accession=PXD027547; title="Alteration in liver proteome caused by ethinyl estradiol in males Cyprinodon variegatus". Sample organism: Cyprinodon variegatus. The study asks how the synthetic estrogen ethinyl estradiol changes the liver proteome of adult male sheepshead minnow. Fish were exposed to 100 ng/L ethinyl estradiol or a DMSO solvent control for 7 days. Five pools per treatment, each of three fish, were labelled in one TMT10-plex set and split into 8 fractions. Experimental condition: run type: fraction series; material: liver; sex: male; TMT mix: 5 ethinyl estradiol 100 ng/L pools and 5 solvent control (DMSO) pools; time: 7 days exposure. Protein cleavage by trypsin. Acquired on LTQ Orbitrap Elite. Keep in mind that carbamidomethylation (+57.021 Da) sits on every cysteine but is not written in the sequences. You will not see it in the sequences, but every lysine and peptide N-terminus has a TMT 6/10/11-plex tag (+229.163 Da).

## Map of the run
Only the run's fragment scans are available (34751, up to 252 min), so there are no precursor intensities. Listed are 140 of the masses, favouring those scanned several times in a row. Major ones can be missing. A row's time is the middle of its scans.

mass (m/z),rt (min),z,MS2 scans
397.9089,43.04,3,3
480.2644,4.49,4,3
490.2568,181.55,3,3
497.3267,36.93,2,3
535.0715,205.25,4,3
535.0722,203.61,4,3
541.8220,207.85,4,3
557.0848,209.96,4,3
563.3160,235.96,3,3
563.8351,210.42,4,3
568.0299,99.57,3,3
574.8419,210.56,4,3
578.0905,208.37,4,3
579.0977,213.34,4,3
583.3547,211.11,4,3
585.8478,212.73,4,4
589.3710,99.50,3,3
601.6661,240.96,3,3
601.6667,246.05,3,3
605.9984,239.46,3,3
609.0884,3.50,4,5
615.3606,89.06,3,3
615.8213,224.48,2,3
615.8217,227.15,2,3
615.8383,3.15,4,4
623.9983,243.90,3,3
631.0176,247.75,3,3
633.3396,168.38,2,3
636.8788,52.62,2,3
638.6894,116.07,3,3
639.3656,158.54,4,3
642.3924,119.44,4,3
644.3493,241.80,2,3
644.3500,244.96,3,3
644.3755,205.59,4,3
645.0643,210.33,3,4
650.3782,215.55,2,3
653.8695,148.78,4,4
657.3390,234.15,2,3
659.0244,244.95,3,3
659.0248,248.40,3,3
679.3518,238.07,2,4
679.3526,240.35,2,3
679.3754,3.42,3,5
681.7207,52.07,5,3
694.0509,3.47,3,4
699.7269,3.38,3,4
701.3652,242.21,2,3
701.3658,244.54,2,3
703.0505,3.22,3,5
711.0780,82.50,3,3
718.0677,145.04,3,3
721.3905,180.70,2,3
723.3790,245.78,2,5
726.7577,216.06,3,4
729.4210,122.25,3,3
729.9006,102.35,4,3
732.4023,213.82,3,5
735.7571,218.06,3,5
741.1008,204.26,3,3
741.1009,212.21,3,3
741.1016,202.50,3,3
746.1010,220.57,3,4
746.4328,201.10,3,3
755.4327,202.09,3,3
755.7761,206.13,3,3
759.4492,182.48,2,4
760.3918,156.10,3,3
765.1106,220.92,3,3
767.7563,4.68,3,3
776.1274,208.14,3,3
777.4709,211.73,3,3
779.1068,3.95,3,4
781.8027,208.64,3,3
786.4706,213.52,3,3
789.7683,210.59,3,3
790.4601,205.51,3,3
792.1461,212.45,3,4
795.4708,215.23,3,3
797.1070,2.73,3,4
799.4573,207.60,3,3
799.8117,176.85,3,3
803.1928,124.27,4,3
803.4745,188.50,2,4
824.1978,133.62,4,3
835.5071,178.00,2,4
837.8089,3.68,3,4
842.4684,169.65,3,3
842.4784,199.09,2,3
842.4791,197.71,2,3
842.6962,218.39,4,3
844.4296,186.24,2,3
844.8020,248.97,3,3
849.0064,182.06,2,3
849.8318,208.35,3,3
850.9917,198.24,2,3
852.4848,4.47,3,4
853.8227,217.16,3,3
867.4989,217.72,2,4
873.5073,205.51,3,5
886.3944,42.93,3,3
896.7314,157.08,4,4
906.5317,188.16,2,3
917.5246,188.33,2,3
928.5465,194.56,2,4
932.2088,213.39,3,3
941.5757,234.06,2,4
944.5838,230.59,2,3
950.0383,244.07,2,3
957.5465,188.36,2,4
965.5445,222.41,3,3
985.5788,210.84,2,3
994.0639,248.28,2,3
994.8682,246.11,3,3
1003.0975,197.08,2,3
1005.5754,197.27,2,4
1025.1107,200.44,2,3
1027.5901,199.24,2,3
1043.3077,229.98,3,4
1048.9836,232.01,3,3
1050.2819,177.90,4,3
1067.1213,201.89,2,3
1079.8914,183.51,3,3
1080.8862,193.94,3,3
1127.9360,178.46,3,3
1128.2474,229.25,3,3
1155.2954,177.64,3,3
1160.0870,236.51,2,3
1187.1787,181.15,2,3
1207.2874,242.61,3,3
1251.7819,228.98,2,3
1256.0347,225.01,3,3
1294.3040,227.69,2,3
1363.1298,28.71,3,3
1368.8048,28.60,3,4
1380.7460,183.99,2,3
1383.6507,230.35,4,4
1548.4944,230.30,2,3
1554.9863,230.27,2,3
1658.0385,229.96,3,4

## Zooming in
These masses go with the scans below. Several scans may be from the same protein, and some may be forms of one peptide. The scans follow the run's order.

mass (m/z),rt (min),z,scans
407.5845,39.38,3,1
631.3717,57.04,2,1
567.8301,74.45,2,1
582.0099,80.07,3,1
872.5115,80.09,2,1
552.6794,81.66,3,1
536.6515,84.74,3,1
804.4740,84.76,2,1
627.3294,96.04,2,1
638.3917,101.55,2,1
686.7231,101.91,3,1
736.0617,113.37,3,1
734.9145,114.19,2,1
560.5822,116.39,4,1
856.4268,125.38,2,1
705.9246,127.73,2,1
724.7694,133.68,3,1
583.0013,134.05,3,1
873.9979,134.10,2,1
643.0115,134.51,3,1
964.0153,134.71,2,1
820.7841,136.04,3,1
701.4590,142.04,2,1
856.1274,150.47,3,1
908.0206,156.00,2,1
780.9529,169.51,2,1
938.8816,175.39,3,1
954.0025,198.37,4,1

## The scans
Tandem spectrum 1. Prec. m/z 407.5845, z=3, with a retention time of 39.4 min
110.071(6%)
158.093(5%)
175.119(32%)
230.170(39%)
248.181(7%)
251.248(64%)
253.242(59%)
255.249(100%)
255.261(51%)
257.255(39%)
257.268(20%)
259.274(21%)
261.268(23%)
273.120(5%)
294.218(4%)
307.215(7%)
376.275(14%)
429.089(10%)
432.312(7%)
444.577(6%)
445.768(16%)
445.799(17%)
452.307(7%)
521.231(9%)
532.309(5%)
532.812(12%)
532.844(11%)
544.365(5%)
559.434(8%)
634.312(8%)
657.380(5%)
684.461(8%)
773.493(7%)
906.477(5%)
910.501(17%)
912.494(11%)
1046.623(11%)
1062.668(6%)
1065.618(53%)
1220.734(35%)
Ranked matches:
1) KLGSSDR	60%
Annotated peaks:
ion	m/z
y1-NH3	158.093
y1	175.119
cleaved tag	230.170
y2-NH3	273.120
b1²⁺	294.218
y5	521.231
a1	559.434
y6	634.312
b6	1046.623
parent	1220.734

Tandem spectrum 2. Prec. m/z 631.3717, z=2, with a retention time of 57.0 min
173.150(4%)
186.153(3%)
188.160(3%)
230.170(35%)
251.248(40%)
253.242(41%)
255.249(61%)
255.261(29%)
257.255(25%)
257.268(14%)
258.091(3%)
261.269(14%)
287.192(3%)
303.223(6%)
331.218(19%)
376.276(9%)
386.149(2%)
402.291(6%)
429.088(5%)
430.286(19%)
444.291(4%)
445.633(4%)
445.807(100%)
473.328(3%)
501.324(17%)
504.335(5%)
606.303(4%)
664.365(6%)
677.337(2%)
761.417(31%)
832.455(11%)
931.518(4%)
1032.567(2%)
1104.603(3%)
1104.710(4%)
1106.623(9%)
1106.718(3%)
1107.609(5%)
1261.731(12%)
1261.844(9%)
Ranked matches:
1) TVAPCQK	99%
Annotated peaks:
ion	m/z
cleaved tag	230.170
a1	303.223
b1	331.218
y1	376.276
internal PCQ	386.149
a2	402.291
b2	430.286
a3	473.328
b3	501.324
y2	504.335
y3	664.365
y4	761.417
y5	832.455
y6	931.518
parent	1261.731

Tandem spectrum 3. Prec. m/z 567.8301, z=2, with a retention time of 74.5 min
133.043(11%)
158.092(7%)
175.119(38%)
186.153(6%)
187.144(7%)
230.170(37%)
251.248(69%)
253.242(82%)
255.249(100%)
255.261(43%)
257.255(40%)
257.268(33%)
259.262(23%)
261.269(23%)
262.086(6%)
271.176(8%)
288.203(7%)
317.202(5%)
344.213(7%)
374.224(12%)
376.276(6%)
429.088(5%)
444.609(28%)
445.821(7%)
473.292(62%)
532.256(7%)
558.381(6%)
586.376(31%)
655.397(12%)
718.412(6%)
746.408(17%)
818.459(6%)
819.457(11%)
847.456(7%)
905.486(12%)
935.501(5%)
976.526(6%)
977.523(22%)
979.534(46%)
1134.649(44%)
Ranked matches:
1) SGVICTIR	99%
Annotated peaks:
ion	m/z
immonium C(cam)	133.043
y1-NH3	158.092
y1	175.119
cleaved tag	230.170
y2-NH3	271.176
y2	288.203
b1	317.202
b2	374.224
b3	473.292
y4-NH3	532.256
a4	558.381
b4	586.376
a5	718.412
b5	746.408
y7	818.459
a6	819.457
b6	847.456
parent	1134.649

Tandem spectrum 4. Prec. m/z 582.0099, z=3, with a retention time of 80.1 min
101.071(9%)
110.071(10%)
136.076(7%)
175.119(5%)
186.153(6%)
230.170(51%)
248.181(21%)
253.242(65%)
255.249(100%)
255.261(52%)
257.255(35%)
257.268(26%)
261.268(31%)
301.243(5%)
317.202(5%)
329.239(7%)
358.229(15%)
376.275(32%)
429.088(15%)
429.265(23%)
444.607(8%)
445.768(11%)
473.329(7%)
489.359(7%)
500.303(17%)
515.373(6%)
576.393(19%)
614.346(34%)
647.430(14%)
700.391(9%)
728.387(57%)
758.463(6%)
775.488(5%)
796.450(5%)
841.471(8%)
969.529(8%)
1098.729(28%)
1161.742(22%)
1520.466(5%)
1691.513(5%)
Ranked matches:
1) QAANNLQQASLK	99%
Annotated peaks:
ion	m/z
immonium Q	101.071
cleaved tag	230.170
b1	358.229
y1	376.275
b2	429.265
y2	489.359
b3	500.303
y3	576.393
b4	614.346
y4	647.430
a5	700.391
b5	728.387
y5-NH3	758.463
y5	775.488
b6	841.471
b7	969.529

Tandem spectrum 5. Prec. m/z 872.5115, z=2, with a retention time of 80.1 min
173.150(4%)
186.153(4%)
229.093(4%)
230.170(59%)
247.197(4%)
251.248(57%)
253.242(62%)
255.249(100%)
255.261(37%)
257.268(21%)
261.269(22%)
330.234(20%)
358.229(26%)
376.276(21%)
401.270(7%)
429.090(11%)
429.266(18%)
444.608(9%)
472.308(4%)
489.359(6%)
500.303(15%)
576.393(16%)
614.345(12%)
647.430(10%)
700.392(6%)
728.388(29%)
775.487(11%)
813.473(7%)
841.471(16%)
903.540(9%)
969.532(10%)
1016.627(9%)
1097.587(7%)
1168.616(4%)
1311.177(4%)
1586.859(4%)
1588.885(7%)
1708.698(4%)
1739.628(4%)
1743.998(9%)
Same neutral mass as scan 4, at another charge and at about the same time. The peaks in common include scan 4's b5, b6, b7, y1, y2, y3, y4 and y5.
Ranked matches:
1) QAANNLQQASLK	99%
Annotated peaks:
ion	m/z
cleaved tag	230.170
a1	330.234
b1	358.229
y1	376.276
a2	401.270
b2	429.266
a3	472.308
y2	489.359
b3	500.303
y3	576.393
b4	614.345
y4	647.430
a5	700.392
b5	728.388
y5	775.487
a6	813.473
b6	841.471
y6	903.540
b7	969.532
y7	1016.627
b8	1097.587
b9	1168.616

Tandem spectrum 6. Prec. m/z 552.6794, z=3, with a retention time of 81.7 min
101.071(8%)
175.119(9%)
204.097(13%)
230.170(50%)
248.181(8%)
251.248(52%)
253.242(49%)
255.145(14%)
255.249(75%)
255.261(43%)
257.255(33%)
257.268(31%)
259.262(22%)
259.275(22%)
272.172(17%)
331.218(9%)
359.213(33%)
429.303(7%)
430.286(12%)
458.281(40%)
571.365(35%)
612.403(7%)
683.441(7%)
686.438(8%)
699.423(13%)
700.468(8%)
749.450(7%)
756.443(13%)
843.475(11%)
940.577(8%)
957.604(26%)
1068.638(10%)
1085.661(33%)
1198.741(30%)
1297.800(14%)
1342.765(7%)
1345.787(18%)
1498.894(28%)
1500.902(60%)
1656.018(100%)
Ranked matches:
1) EVLQGSLAKPR	99%
Annotated peaks:
ion	m/z
immonium Q	101.071
y1	175.119
cleaved tag	230.170
y2-NH3	255.145
y2	272.172
a1	331.218
b1	359.213
a2	430.286
b2	458.281
b3	571.365
y3-NH3	612.403
y4-NH3	683.441
b4	699.423
y4	700.468
b5	756.443
b6	843.475
y7-NH3	940.577
y7	957.604
y8-NH3	1068.638
y8	1085.661
y9	1198.741
parent	1656.018

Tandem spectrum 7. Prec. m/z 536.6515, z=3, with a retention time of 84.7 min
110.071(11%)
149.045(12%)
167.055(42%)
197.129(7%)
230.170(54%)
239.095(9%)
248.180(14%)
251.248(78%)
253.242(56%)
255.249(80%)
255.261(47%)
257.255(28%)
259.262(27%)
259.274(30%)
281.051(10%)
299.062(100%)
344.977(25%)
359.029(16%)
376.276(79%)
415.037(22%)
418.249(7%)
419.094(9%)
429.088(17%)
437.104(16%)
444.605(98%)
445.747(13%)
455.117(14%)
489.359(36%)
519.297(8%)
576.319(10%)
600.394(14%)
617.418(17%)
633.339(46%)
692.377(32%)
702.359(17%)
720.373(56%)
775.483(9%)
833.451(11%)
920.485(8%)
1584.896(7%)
Ranked matches:
1) TSTGGSLSAQLK	99%
Annotated peaks:
ion	m/z
cleaved tag	230.170
y1	376.276
b2	418.249
y2	489.359
b3	519.297
b4	576.319
y3-NH3	600.394
y3	617.418
b5	633.339
a6	692.377
b6-H2O	702.359
b6	720.373
y5	775.483
b7	833.451
b8	920.485

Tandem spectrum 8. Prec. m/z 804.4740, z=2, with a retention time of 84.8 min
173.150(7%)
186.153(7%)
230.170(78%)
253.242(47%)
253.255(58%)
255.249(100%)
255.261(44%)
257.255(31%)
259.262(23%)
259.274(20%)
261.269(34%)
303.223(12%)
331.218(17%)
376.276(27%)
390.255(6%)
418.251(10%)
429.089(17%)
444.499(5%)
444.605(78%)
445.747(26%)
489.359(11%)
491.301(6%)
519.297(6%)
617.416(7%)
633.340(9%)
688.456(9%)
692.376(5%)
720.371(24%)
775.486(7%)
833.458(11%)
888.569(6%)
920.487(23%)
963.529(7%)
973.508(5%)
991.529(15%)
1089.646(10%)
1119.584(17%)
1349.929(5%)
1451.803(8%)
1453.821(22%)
Same neutral mass as scan 7, in a different charge state and at about the same time. Shared peaks include that scan's b5, b6, b7, b8, y1, y2, y3 and y5.
Ranked matches:
1) TSTGGSLSAQLK	99%
Annotated peaks:
ion	m/z
cleaved tag	230.170
a1	303.223
b1	331.218
y1	376.276
a2	390.255
b2	418.251
y2	489.359
a3	491.301
b3	519.297
y3	617.416
b5	633.340
y4	688.456
a6	692.376
b6	720.371
y5	775.486
b7	833.458
y6	888.569
b8	920.487
a9	963.529
b9-H2O	973.508
b9	991.529
y9	1089.646
b10	1119.584

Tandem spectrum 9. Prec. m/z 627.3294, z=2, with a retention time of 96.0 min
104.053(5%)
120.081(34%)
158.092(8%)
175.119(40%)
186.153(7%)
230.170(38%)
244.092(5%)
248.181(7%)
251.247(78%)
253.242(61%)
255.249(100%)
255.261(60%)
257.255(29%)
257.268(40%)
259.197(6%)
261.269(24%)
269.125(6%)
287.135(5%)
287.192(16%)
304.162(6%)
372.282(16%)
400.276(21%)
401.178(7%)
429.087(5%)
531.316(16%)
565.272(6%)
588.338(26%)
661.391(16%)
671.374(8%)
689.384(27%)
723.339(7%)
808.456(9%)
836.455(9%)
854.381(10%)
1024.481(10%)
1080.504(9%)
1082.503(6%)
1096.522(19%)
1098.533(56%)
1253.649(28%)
Ranked matches:
1) GLMGTFNER	99%
Annotated peaks:
ion	m/z
immonium M	104.053
immonium F	120.081
y1-NH3	158.092
y1	175.119
cleaved tag	230.170
a1	259.197
y2-NH3	287.135
b1	287.192
y2	304.162
a2	372.282
b2	400.276
y3-NH3	401.178
b3	531.316
y4	565.272
b4	588.338
a5	661.391
b5-H2O	671.374
b5	689.384
y6	723.339
a6	808.456
b6	836.455
y7	854.381
parent	1253.649

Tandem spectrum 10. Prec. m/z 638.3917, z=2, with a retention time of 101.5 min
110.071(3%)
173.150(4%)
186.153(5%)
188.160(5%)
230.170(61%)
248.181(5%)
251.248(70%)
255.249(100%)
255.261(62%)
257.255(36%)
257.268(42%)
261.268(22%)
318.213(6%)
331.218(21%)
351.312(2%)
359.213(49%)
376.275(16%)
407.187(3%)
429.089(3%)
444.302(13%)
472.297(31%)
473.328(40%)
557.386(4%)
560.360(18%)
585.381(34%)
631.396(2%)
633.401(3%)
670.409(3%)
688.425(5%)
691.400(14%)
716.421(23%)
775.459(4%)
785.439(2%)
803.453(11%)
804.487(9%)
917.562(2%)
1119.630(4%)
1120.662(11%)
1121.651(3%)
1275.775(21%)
Ranked matches:
1) EILMSPK	99%
Annotated peaks:
ion	m/z
cleaved tag	230.170
a1	331.218
b1	359.213
y1	376.275
a2	444.302
b2	472.297
y2	473.328
a3	557.386
y3	560.360
b3	585.381
a4	688.425
y4	691.400
b4	716.421
a5	775.459
b5-H2O	785.439
b5	803.453
y5	804.487
y6	917.562
parent	1275.775

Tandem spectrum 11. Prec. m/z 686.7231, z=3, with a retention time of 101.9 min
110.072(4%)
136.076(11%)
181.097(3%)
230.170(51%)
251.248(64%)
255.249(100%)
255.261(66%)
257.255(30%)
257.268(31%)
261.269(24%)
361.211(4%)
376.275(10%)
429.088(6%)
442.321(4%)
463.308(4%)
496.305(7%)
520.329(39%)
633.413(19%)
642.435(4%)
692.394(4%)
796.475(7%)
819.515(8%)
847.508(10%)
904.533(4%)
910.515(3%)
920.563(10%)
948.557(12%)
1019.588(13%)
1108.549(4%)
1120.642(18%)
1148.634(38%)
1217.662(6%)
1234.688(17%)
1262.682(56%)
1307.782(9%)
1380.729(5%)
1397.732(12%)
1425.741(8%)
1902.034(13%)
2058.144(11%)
Ranked matches:
1) MKETAENYLGSK	99%
Annotated peaks:
ion	m/z
immonium Y	136.076
cleaved tag	230.170
b1	361.211
y1	376.275
y2	463.308
y3	520.329
y4	633.413
y5	796.475
a3	819.515
b3	847.508
y6	910.515
a4	920.563
b4	948.557
b5	1019.588
a6	1120.642
b6	1148.634
a7	1234.688
b7	1262.682
b8	1425.741
parent	2058.144

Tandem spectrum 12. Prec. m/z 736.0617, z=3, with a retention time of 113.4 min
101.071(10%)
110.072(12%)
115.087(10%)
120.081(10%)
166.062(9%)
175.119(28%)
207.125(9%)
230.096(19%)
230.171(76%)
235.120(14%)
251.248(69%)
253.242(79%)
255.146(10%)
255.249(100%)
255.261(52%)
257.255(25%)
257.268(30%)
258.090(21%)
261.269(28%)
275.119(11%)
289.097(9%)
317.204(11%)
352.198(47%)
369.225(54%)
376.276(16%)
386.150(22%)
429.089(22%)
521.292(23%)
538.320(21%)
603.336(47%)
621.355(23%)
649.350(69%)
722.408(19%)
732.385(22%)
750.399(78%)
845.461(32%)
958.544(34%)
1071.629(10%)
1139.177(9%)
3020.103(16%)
Ranked matches:
1) SFGQTPCQLLIEPHPPR	99%
Annotated peaks:
ion	m/z
immonium Q	101.071
immonium H	110.072
immonium F	120.081
y1	175.119
internal PH-CO	207.125
internal PC-CO	230.096
cleaved tag	230.171
internal PH	235.120
y2-NH3	255.146
internal PC	258.090
internal CQ	289.097
b1	317.204
y3-NH3	352.198
y3	369.225
internal PCQ	386.150
b3	521.292
y5	603.336
a4	621.355
b4	649.350
a5	722.408
y6	732.385
b5	750.399
y7	845.461
y8	958.544
y9	1071.629

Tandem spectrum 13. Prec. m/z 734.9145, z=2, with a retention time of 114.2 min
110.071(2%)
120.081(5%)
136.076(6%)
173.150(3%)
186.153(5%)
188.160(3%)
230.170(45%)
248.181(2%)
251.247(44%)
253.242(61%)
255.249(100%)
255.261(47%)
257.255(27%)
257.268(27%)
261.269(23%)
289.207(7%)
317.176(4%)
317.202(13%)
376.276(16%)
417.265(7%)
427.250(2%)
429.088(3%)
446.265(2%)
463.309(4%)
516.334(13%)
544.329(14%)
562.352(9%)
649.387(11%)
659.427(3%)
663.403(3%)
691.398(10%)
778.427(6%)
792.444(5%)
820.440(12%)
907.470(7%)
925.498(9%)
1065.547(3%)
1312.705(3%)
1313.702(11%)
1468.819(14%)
Ranked matches:
1) SQVFESWK	99%
Annotated peaks:
ion	m/z
immonium F	120.081
cleaved tag	230.170
a1	289.207
b1	317.202
y1	376.276
a2	417.265
b2-H2O	427.250
a3	516.334
b3	544.329
y2	562.352
y3	649.387
a4	663.403
b4	691.398
y4	778.427
a5	792.444
b5	820.440
b6	907.470
y5	925.498
parent	1468.819

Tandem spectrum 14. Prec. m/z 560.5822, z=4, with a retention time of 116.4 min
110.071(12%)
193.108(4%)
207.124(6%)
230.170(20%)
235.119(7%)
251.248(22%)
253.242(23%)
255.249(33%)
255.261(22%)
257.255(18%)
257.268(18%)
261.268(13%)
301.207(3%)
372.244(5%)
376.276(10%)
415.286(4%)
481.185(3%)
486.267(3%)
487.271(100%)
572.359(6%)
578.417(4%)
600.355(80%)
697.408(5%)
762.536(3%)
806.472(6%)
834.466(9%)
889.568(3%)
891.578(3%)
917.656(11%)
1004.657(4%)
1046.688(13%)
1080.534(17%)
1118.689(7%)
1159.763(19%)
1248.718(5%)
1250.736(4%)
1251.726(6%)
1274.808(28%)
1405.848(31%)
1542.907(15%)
Ranked matches:
1) AADLPHMDIEALKK	99%
Annotated peaks:
ion	m/z
immonium H	110.071
internal PH-CO	207.124
cleaved tag	230.170
internal PH	235.119
b1	301.207
b2	372.244
y1	376.276
internal PHMD	481.185
b3	487.271
a4	572.359
b4	600.355
b5	697.408
a6	806.472
b6	834.466
y4	917.656
y5	1046.688
b8	1080.534
y7	1274.808
y8	1405.848
y9	1542.907

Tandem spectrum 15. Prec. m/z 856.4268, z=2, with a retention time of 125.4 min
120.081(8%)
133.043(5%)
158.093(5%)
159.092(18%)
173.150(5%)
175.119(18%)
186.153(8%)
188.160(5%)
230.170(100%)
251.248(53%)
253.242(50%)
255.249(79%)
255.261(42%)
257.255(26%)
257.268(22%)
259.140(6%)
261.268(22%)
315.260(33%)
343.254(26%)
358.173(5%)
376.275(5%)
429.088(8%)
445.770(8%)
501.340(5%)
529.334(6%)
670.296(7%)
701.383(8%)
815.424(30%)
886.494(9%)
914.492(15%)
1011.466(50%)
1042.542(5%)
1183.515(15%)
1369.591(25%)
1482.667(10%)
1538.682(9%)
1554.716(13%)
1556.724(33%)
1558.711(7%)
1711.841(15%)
Ranked matches:
1) LWGDGGVQSCFTR	99%
Annotated peaks:
ion	m/z
immonium F	120.081
immonium C(cam)	133.043
y1-NH3	158.093
immonium W	159.092
y1	175.119
cleaved tag	230.170
y2-NH3	259.140
a1	315.260
b1	343.254
a2	501.340
b2	529.334
y5	670.296
b4	701.383
b6	815.424
a7	886.494
b7	914.492
y9	1011.466
b8	1042.542
y11	1183.515
y12	1369.591
parent	1711.841

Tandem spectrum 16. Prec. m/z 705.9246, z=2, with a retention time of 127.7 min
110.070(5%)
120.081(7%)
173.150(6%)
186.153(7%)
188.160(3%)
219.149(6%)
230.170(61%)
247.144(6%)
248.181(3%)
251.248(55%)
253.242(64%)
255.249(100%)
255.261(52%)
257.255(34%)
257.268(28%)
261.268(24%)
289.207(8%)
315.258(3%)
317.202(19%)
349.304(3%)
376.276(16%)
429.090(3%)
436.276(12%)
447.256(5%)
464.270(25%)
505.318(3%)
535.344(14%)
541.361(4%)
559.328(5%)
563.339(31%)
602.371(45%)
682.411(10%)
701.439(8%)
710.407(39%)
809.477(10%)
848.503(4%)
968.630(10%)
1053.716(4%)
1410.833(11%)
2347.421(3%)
Ranked matches:
1) SFVFVPEK	99%
Annotated peaks:
ion	m/z
immonium F	120.081
cleaved tag	230.170
a1	289.207
b1	317.202
y1	376.276
a2	436.276
b2	464.270
y2	505.318
a3	535.344
b3	563.339
y3	602.371
a4	682.411
y4	701.439
b4	710.407
b5	809.477
y5	848.503
parent	1410.833

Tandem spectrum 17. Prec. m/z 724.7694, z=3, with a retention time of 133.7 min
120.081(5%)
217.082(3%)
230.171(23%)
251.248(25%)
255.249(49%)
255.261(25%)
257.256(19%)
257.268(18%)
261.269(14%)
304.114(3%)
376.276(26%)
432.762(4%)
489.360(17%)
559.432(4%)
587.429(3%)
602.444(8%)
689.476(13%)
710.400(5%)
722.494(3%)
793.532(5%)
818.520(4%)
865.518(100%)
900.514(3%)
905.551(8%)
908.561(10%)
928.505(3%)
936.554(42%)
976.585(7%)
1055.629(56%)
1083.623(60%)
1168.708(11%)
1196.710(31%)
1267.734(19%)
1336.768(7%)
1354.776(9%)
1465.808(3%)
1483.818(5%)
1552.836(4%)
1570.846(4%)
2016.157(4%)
Ranked matches:
1) KYDAFLASESLIK	99%
Annotated peaks:
ion	m/z
immonium F	120.081
internal SE	217.082
cleaved tag	230.171
internal SES	304.114
y1	376.276
y2	489.360
a1	559.432
b1	587.429
y3	602.444
y4	689.476
a2	722.494
y5	818.520
b3	865.518
y6	905.551
a4	908.561
b4	936.554
y7	976.585
a5	1055.629
b5	1083.623
a6	1168.708
b6	1196.710
b7	1267.734
b8-H2O	1336.768
b8	1354.776
b9-H2O	1465.808
b9	1483.818
b10-H2O	1552.836
b10	1570.846

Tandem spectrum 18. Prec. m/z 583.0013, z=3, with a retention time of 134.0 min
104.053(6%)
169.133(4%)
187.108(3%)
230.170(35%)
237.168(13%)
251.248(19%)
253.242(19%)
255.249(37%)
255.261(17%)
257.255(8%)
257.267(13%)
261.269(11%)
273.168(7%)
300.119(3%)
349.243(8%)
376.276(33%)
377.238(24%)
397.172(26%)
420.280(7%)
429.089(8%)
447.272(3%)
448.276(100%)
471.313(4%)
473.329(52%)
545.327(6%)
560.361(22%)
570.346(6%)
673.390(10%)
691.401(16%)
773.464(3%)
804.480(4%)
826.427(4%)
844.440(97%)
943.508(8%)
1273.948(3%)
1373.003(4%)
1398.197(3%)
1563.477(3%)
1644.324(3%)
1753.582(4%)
Ranked matches:
1) FAPPSDVLMSPK	99%
Annotated peaks:
ion	m/z
immonium M	104.053
cleaved tag	230.170
y2²⁺	237.168
internal PSD	300.119
a1	349.243
y1	376.276
b1	377.238
internal PPSD	397.172
a2	420.280
b2	448.276
y2	473.329
b3	545.327
y3	560.361
y4-H2O	673.390
y4	691.401
y5	804.480
b6-H2O	826.427
b6	844.440
b7	943.508

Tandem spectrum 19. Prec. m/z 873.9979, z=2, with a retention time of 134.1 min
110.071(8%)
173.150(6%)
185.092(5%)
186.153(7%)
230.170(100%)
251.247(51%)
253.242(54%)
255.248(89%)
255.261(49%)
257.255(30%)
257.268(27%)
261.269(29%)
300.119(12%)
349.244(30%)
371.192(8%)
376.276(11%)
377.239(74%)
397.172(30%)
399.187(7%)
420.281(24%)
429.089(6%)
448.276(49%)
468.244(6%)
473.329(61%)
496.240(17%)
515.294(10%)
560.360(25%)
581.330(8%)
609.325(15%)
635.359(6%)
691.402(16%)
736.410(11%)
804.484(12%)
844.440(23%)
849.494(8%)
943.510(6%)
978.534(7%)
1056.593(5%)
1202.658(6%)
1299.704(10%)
Same neutral mass as scan 18, at another charge and at about the same time. The peaks in common include that scan's b2, b6, b7, y1, y2, y3, y4 and y5.
Ranked matches:
1) FAPPSDVLMSPK	99%
Annotated peaks:
ion	m/z
cleaved tag	230.170
internal PSD	300.119
a1	349.244
y1	376.276
b1	377.239
internal PPSD	397.172
internal PSDV	399.187
a2	420.281
b2	448.276
y2	473.329
internal PPSDV	496.240
y3	560.360
internal PPSDVL	609.325
y4	691.402
y5	804.484
b6	844.440
b7	943.510
b8	1056.593
y9	1202.658

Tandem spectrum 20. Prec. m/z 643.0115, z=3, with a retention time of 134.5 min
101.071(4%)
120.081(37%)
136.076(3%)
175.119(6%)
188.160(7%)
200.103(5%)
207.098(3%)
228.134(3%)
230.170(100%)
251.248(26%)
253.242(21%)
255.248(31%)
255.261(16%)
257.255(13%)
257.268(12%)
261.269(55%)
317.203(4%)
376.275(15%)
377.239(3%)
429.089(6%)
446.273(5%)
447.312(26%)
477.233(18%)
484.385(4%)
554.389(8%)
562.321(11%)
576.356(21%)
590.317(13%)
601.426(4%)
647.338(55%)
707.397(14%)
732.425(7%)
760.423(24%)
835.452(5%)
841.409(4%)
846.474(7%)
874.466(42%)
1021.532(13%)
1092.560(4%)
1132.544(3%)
Ranked matches:
1) SCLGLNFAQMEAK	99%
Annotated peaks:
ion	m/z
immonium Q	101.071
immonium F	120.081
internal AQ	200.103
internal LN	228.134
cleaved tag	230.170
b1	317.203
y1	376.275
y2	447.312
b2	477.233
a3	562.321
y3	576.356
b3	590.317
b4	647.338
y4	707.397
a5	732.425
b5	760.423
y5	835.452
a6	846.474
b6	874.466
b7	1021.532

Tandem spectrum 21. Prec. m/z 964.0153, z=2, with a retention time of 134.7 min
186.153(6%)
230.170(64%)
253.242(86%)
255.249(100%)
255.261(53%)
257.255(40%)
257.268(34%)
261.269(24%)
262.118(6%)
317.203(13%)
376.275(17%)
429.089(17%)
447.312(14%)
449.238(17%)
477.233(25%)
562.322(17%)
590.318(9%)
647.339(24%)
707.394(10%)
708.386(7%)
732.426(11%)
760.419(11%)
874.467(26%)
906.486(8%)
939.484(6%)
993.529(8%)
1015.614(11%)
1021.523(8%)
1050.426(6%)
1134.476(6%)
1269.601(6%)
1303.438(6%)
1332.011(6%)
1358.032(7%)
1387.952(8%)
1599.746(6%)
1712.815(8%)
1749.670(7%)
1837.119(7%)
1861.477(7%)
The same neutral mass as scan 20, in a different charge state and at about the same time. Shared peaks include that scan's b3, b4, b5, b6, b7, y1, y2 and y4.
Ranked matches:
1) SCLGLNFAQMEAK	99%
Annotated peaks:
ion	m/z
cleaved tag	230.170
b1	317.203
y1	376.275
y2	447.312
a2	449.238
b2	477.233
a3	562.322
b3	590.318
b4	647.339
y4	707.394
a5	732.426
b5	760.419
b6	874.467
y6	906.486
b7	1021.523

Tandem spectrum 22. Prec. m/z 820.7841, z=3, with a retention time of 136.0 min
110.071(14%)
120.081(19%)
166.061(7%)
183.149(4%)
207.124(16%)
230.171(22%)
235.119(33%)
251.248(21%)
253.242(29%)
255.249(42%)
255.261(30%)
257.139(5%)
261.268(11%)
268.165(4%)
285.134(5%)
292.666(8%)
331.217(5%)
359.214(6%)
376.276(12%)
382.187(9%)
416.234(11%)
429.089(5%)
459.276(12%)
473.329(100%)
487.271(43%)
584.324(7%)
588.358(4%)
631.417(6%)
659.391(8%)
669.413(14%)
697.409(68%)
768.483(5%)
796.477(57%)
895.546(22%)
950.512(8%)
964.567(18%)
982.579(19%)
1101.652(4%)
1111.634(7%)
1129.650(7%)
Ranked matches:
1) EGAPIVVSFPHFYQADPK	99%
Annotated peaks:
ion	m/z
immonium H	110.071
immonium F	120.081
internal PH-CO	207.124
cleaved tag	230.171
internal PH	235.119
internal HF-CO	257.139
internal HF	285.134
a1	331.217
b1	359.214
y1	376.276
internal FPH	382.187
b2	416.234
a3	459.276
y2	473.329
b3	487.271
b4	584.324
y3	588.358
y4	659.391
a5	669.413
b5	697.409
a6	768.483
b6	796.477
b7	895.546
y6	950.512
b8-H2O	964.567
b8	982.579
a9	1101.652
b9-H2O	1111.634
b9	1129.650

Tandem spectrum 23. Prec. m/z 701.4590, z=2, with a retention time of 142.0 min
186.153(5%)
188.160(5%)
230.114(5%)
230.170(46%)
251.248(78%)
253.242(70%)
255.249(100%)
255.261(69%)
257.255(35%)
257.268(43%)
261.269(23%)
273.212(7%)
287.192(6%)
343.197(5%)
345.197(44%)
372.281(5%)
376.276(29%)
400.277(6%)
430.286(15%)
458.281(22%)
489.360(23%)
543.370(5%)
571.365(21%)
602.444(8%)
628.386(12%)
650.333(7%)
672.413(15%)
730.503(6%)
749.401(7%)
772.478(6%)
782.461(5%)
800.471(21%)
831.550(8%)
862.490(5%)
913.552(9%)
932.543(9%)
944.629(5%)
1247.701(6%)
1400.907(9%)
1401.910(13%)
Ranked matches:
1) DILTQIIK	99%
Annotated peaks:
ion	m/z
cleaved tag	230.170
internal LTQ	343.197
b1	345.197
y1	376.276
a2	430.286
b2	458.281
y2	489.360
a3	543.370
b3	571.365
y3	602.444
b4	672.413
y4	730.503
a5	772.478
b5-H2O	782.461
b5	800.471
y5	831.550
b6	913.552
y6	944.629
parent	1401.910

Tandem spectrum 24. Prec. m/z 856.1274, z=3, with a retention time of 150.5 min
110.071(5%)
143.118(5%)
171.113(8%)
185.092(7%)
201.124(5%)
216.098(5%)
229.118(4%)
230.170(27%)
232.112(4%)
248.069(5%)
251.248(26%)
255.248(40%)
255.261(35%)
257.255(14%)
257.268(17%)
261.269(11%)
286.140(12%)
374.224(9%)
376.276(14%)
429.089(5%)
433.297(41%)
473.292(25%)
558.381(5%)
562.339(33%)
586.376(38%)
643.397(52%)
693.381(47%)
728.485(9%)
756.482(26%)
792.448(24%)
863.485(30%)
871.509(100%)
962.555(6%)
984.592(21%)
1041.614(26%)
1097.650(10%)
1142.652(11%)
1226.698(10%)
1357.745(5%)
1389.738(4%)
Ranked matches:
1) GSVIGIDLGTTNSCVAVMEGK	99%
Annotated peaks:
ion	m/z
internal IG-CO	143.118
internal IG	171.113
internal ID-CO	201.124
internal TN	216.098
internal ID	229.118
cleaved tag	230.170
internal SC	248.069
internal GID	286.140
b2	374.224
y1	376.276
y2	433.297
b3	473.292
a4	558.381
y3	562.339
b4	586.376
b5	643.397
y4	693.381
a6	728.485
b6	756.482
y5	792.448
y6	863.485
b7	871.509
y7	962.555
b8	984.592
b9	1041.614
b10	1142.652
b12	1357.745

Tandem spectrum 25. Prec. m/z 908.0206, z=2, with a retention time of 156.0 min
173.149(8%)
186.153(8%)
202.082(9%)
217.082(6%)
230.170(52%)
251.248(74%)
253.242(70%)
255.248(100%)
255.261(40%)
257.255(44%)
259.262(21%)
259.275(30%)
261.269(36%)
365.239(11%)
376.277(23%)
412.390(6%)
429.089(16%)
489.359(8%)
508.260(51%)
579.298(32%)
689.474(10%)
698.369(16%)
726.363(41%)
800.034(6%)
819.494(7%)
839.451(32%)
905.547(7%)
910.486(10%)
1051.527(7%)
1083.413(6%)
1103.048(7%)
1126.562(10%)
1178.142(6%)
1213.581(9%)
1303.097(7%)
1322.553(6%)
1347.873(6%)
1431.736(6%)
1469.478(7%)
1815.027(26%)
Compared with scan 17, the neutral mass is about 357.26 Da lighter. Shared peaks include scan 17's y1, y2, y4 and y6. Moved by the same mass: scan 17's b3 to 508.260 (b2 here), b4 to 579.298 (b3 here), b5 to 726.363 (b4 here), b6 to 839.451 (b5 here), b7 to 910.486 (b6 here).
Ranked matches:
1) YDAFLASESLIK	99%
Annotated peaks:
ion	m/z
cleaved tag	230.170
a1	365.239
y1	376.277
y2	489.359
b2	508.260
b3	579.298
y4	689.474
a4	698.369
b4	726.363
b5	839.451
y6	905.547
b6	910.486
b8	1126.562
b9	1213.581
parent	1815.027

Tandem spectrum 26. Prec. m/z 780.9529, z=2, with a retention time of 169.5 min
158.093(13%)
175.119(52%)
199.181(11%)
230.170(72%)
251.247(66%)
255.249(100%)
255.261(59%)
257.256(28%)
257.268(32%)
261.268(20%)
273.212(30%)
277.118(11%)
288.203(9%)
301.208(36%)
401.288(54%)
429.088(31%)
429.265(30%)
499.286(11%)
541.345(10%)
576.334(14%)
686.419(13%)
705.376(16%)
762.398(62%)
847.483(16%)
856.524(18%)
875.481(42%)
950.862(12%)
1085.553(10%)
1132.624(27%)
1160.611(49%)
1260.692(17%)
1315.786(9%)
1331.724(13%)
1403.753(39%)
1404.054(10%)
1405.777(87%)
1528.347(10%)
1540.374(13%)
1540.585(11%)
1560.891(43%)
Ranked matches:
1) AQFEGIVADLIR	99%
Annotated peaks:
ion	m/z
y1-NH3	158.093
y1	175.119
cleaved tag	230.170
a1	273.212
internal FE	277.118
y2	288.203
b1	301.208
y3	401.288
b2	429.265
y4-NH3	499.286
b3	576.334
y6	686.419
b4	705.376
b5	762.398
a6	847.483
y8	856.524
b6	875.481
a9	1132.624
b9	1160.611
y11	1260.692
parent	1560.891

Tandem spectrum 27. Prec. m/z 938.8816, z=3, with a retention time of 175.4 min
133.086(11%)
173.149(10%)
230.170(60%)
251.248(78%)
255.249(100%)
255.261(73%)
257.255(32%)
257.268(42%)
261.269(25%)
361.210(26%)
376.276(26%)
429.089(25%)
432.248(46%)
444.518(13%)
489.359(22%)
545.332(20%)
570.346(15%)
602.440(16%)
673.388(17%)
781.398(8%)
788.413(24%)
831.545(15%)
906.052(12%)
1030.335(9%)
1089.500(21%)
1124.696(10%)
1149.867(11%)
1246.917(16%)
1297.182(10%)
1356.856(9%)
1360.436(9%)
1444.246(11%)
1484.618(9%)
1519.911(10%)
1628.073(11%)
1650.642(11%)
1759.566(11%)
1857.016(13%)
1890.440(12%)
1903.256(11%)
Against scan 23, this peptide measures about 1412.72 Da heavier. Shared peaks include scan 23's y1, y2, y3 and y5.
Ranked matches:
1) MAIQN(deam)GEDVPKDILTQIIK	99%
Annotated peaks:
ion	m/z
cleaved tag	230.170
b1	361.210
y1	376.276
b2	432.248
y2	489.359
b3	545.332
internal PKD	570.346
y3	602.440
b4	673.388
b5	788.413
y5	831.545
b8	1089.500

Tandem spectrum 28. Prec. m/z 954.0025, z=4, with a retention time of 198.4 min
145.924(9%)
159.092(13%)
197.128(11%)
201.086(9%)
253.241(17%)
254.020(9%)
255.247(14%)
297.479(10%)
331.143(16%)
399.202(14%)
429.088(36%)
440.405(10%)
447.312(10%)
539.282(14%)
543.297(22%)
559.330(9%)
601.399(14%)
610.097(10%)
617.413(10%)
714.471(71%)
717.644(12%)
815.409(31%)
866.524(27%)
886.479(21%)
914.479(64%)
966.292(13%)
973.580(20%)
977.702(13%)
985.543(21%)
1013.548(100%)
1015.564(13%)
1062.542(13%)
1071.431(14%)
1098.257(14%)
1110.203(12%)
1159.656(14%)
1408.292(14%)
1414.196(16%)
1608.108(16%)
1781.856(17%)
Ranked matches:
1) TPDQSGVVPVAEAAICGIASGQ(deam)ESVWASTPGLAK	60%
2) TPDQSGVVPVAEAAICGIASGQESVWASTPGLAK with an M+1 precursor	30%
The extra dalton could be deamidation or an isotope peak.
Annotated peaks for the leading candidate:
ion	m/z
immonium W	159.092
internal VP	197.128
internal AE	201.086
internal ICG	331.143
y2	447.312
internal PVAEAA	539.282
b3	543.297
y4	617.413
y5	714.471
b6	815.409
a7	886.479
b7	914.479
y8	973.580
b8	1013.548
y9	1159.656

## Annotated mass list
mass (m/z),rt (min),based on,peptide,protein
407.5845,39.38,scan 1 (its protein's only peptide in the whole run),KLGSSDR (uncertain),"Profilin (A0A3Q2E9M8), if the peptide is right (rests on one peptide)"
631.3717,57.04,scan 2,TVAPCQK,"Stress-70 protein, mitochondrial (A0A3Q2G7D8)"
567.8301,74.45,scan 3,SGVICTIR,Cholesterol 24-hydroxylase (A0A3Q2E3A8)
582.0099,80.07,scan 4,QAANNLQQASLK,"Stress-70 protein, mitochondrial (A0A3Q2G7D8)"
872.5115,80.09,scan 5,QAANNLQQASLK,"Stress-70 protein, mitochondrial (A0A3Q2G7D8)"
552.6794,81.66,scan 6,EVLQGSLAKPR,Ribosomal protein (A0A3Q2CH23)
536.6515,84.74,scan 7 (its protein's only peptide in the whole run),TSTGGSLSAQLK,pancreatic elastase (A0A3Q2E4F6) (rests on one peptide)
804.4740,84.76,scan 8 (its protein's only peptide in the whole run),TSTGGSLSAQLK,pancreatic elastase (A0A3Q2E4F6) (rests on one peptide)
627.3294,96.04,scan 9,GLMGTFNER,Cholesterol 24-hydroxylase (A0A3Q2E3A8)
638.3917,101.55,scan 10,EILMSPK,Cholesterol 24-hydroxylase (A0A3Q2E3A8)
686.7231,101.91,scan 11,MKETAENYLGSK,"Stress-70 protein, mitochondrial (A0A3Q2G7D8)"
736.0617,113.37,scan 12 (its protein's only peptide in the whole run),SFGQTPCQLLIEPHPPR,Neurobeachin (A0A3Q2DBX2) (rests on one peptide)
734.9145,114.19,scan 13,SQVFESWK,"Scavenger receptor class B, member 2a (A0A3Q2E7Y1)"
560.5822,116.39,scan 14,AADLPHMDIEALKK,Ribosomal protein (A0A3Q2CH23)
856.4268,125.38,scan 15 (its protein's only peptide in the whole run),LWGDGGVQSCFTR,Guanine nucleotide-binding protein G(i) subunit alpha-2 (A0A3Q2DNJ8) (rests on one peptide)
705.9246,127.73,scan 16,SFVFVPEK,"Scavenger receptor class B, member 2a (A0A3Q2E7Y1)"
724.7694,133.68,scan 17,KYDAFLASESLIK,Ribosomal protein (A0A3Q2CH23)
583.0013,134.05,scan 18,FAPPSDVLMSPK,"Scavenger receptor class B, member 2a (A0A3Q2E7Y1)"
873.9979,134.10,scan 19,FAPPSDVLMSPK,"Scavenger receptor class B, member 2a (A0A3Q2E7Y1)"
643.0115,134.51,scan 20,SCLGLNFAQMEAK,Cholesterol 24-hydroxylase (A0A3Q2E3A8)
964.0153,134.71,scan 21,SCLGLNFAQMEAK,Cholesterol 24-hydroxylase (A0A3Q2E3A8)
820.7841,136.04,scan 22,EGAPIVVSFPHFYQADPK,"Scavenger receptor class B, member 2a (A0A3Q2E7Y1)"
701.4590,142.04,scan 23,DILTQIIK,Cholesterol 24-hydroxylase (A0A3Q2E3A8)
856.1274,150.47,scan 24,GSVIGIDLGTTNSCVAVMEGK,"Stress-70 protein, mitochondrial (A0A3Q2G7D8)"
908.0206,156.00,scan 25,YDAFLASESLIK,Ribosomal protein (A0A3Q2CH23)
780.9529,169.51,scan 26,AQFEGIVADLIR,"Stress-70 protein, mitochondrial (A0A3Q2G7D8)"
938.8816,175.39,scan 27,MAIQN(deam)GEDVPKDILTQIIK,Cholesterol 24-hydroxylase (A0A3Q2E3A8)
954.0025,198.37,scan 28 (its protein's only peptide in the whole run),TPDQSGVVPVAEAAICGIASGQ(deam)ESVWASTPGLAK (uncertain),Profilin (A0A3Q2E9M8) (rests on one peptide)

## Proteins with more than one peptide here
- Scans 2, 4, 5, 11, 24 and 26: 5 peptides of Stress-70 protein, mitochondrial (A0A3Q2G7D8). These scans cover residues 52-72, 173-184, 348-359, 361-367 and 634-645 of its 687 residues.
- Scans 3, 9, 10, 20, 21, 23 and 27: 6 peptides of Cholesterol 24-hydroxylase (A0A3Q2E3A8). These scans cover residues 104-110, 161-169, 272-290, 450-462 and 494-501 of its 507 residues.
- Scans 6, 14, 17 and 25: 4 peptides of Ribosomal protein (A0A3Q2CH23). These scans cover residues 15-25, 78-91 and 105-117 of its 216 residues.
- Scans 13, 16, 18, 19 and 22: 4 peptides of Scavenger receptor class B, member 2a (A0A3Q2E7Y1). These scans cover residues 49-56, 118-125, 299-310 and 338-355 of its 530 residues.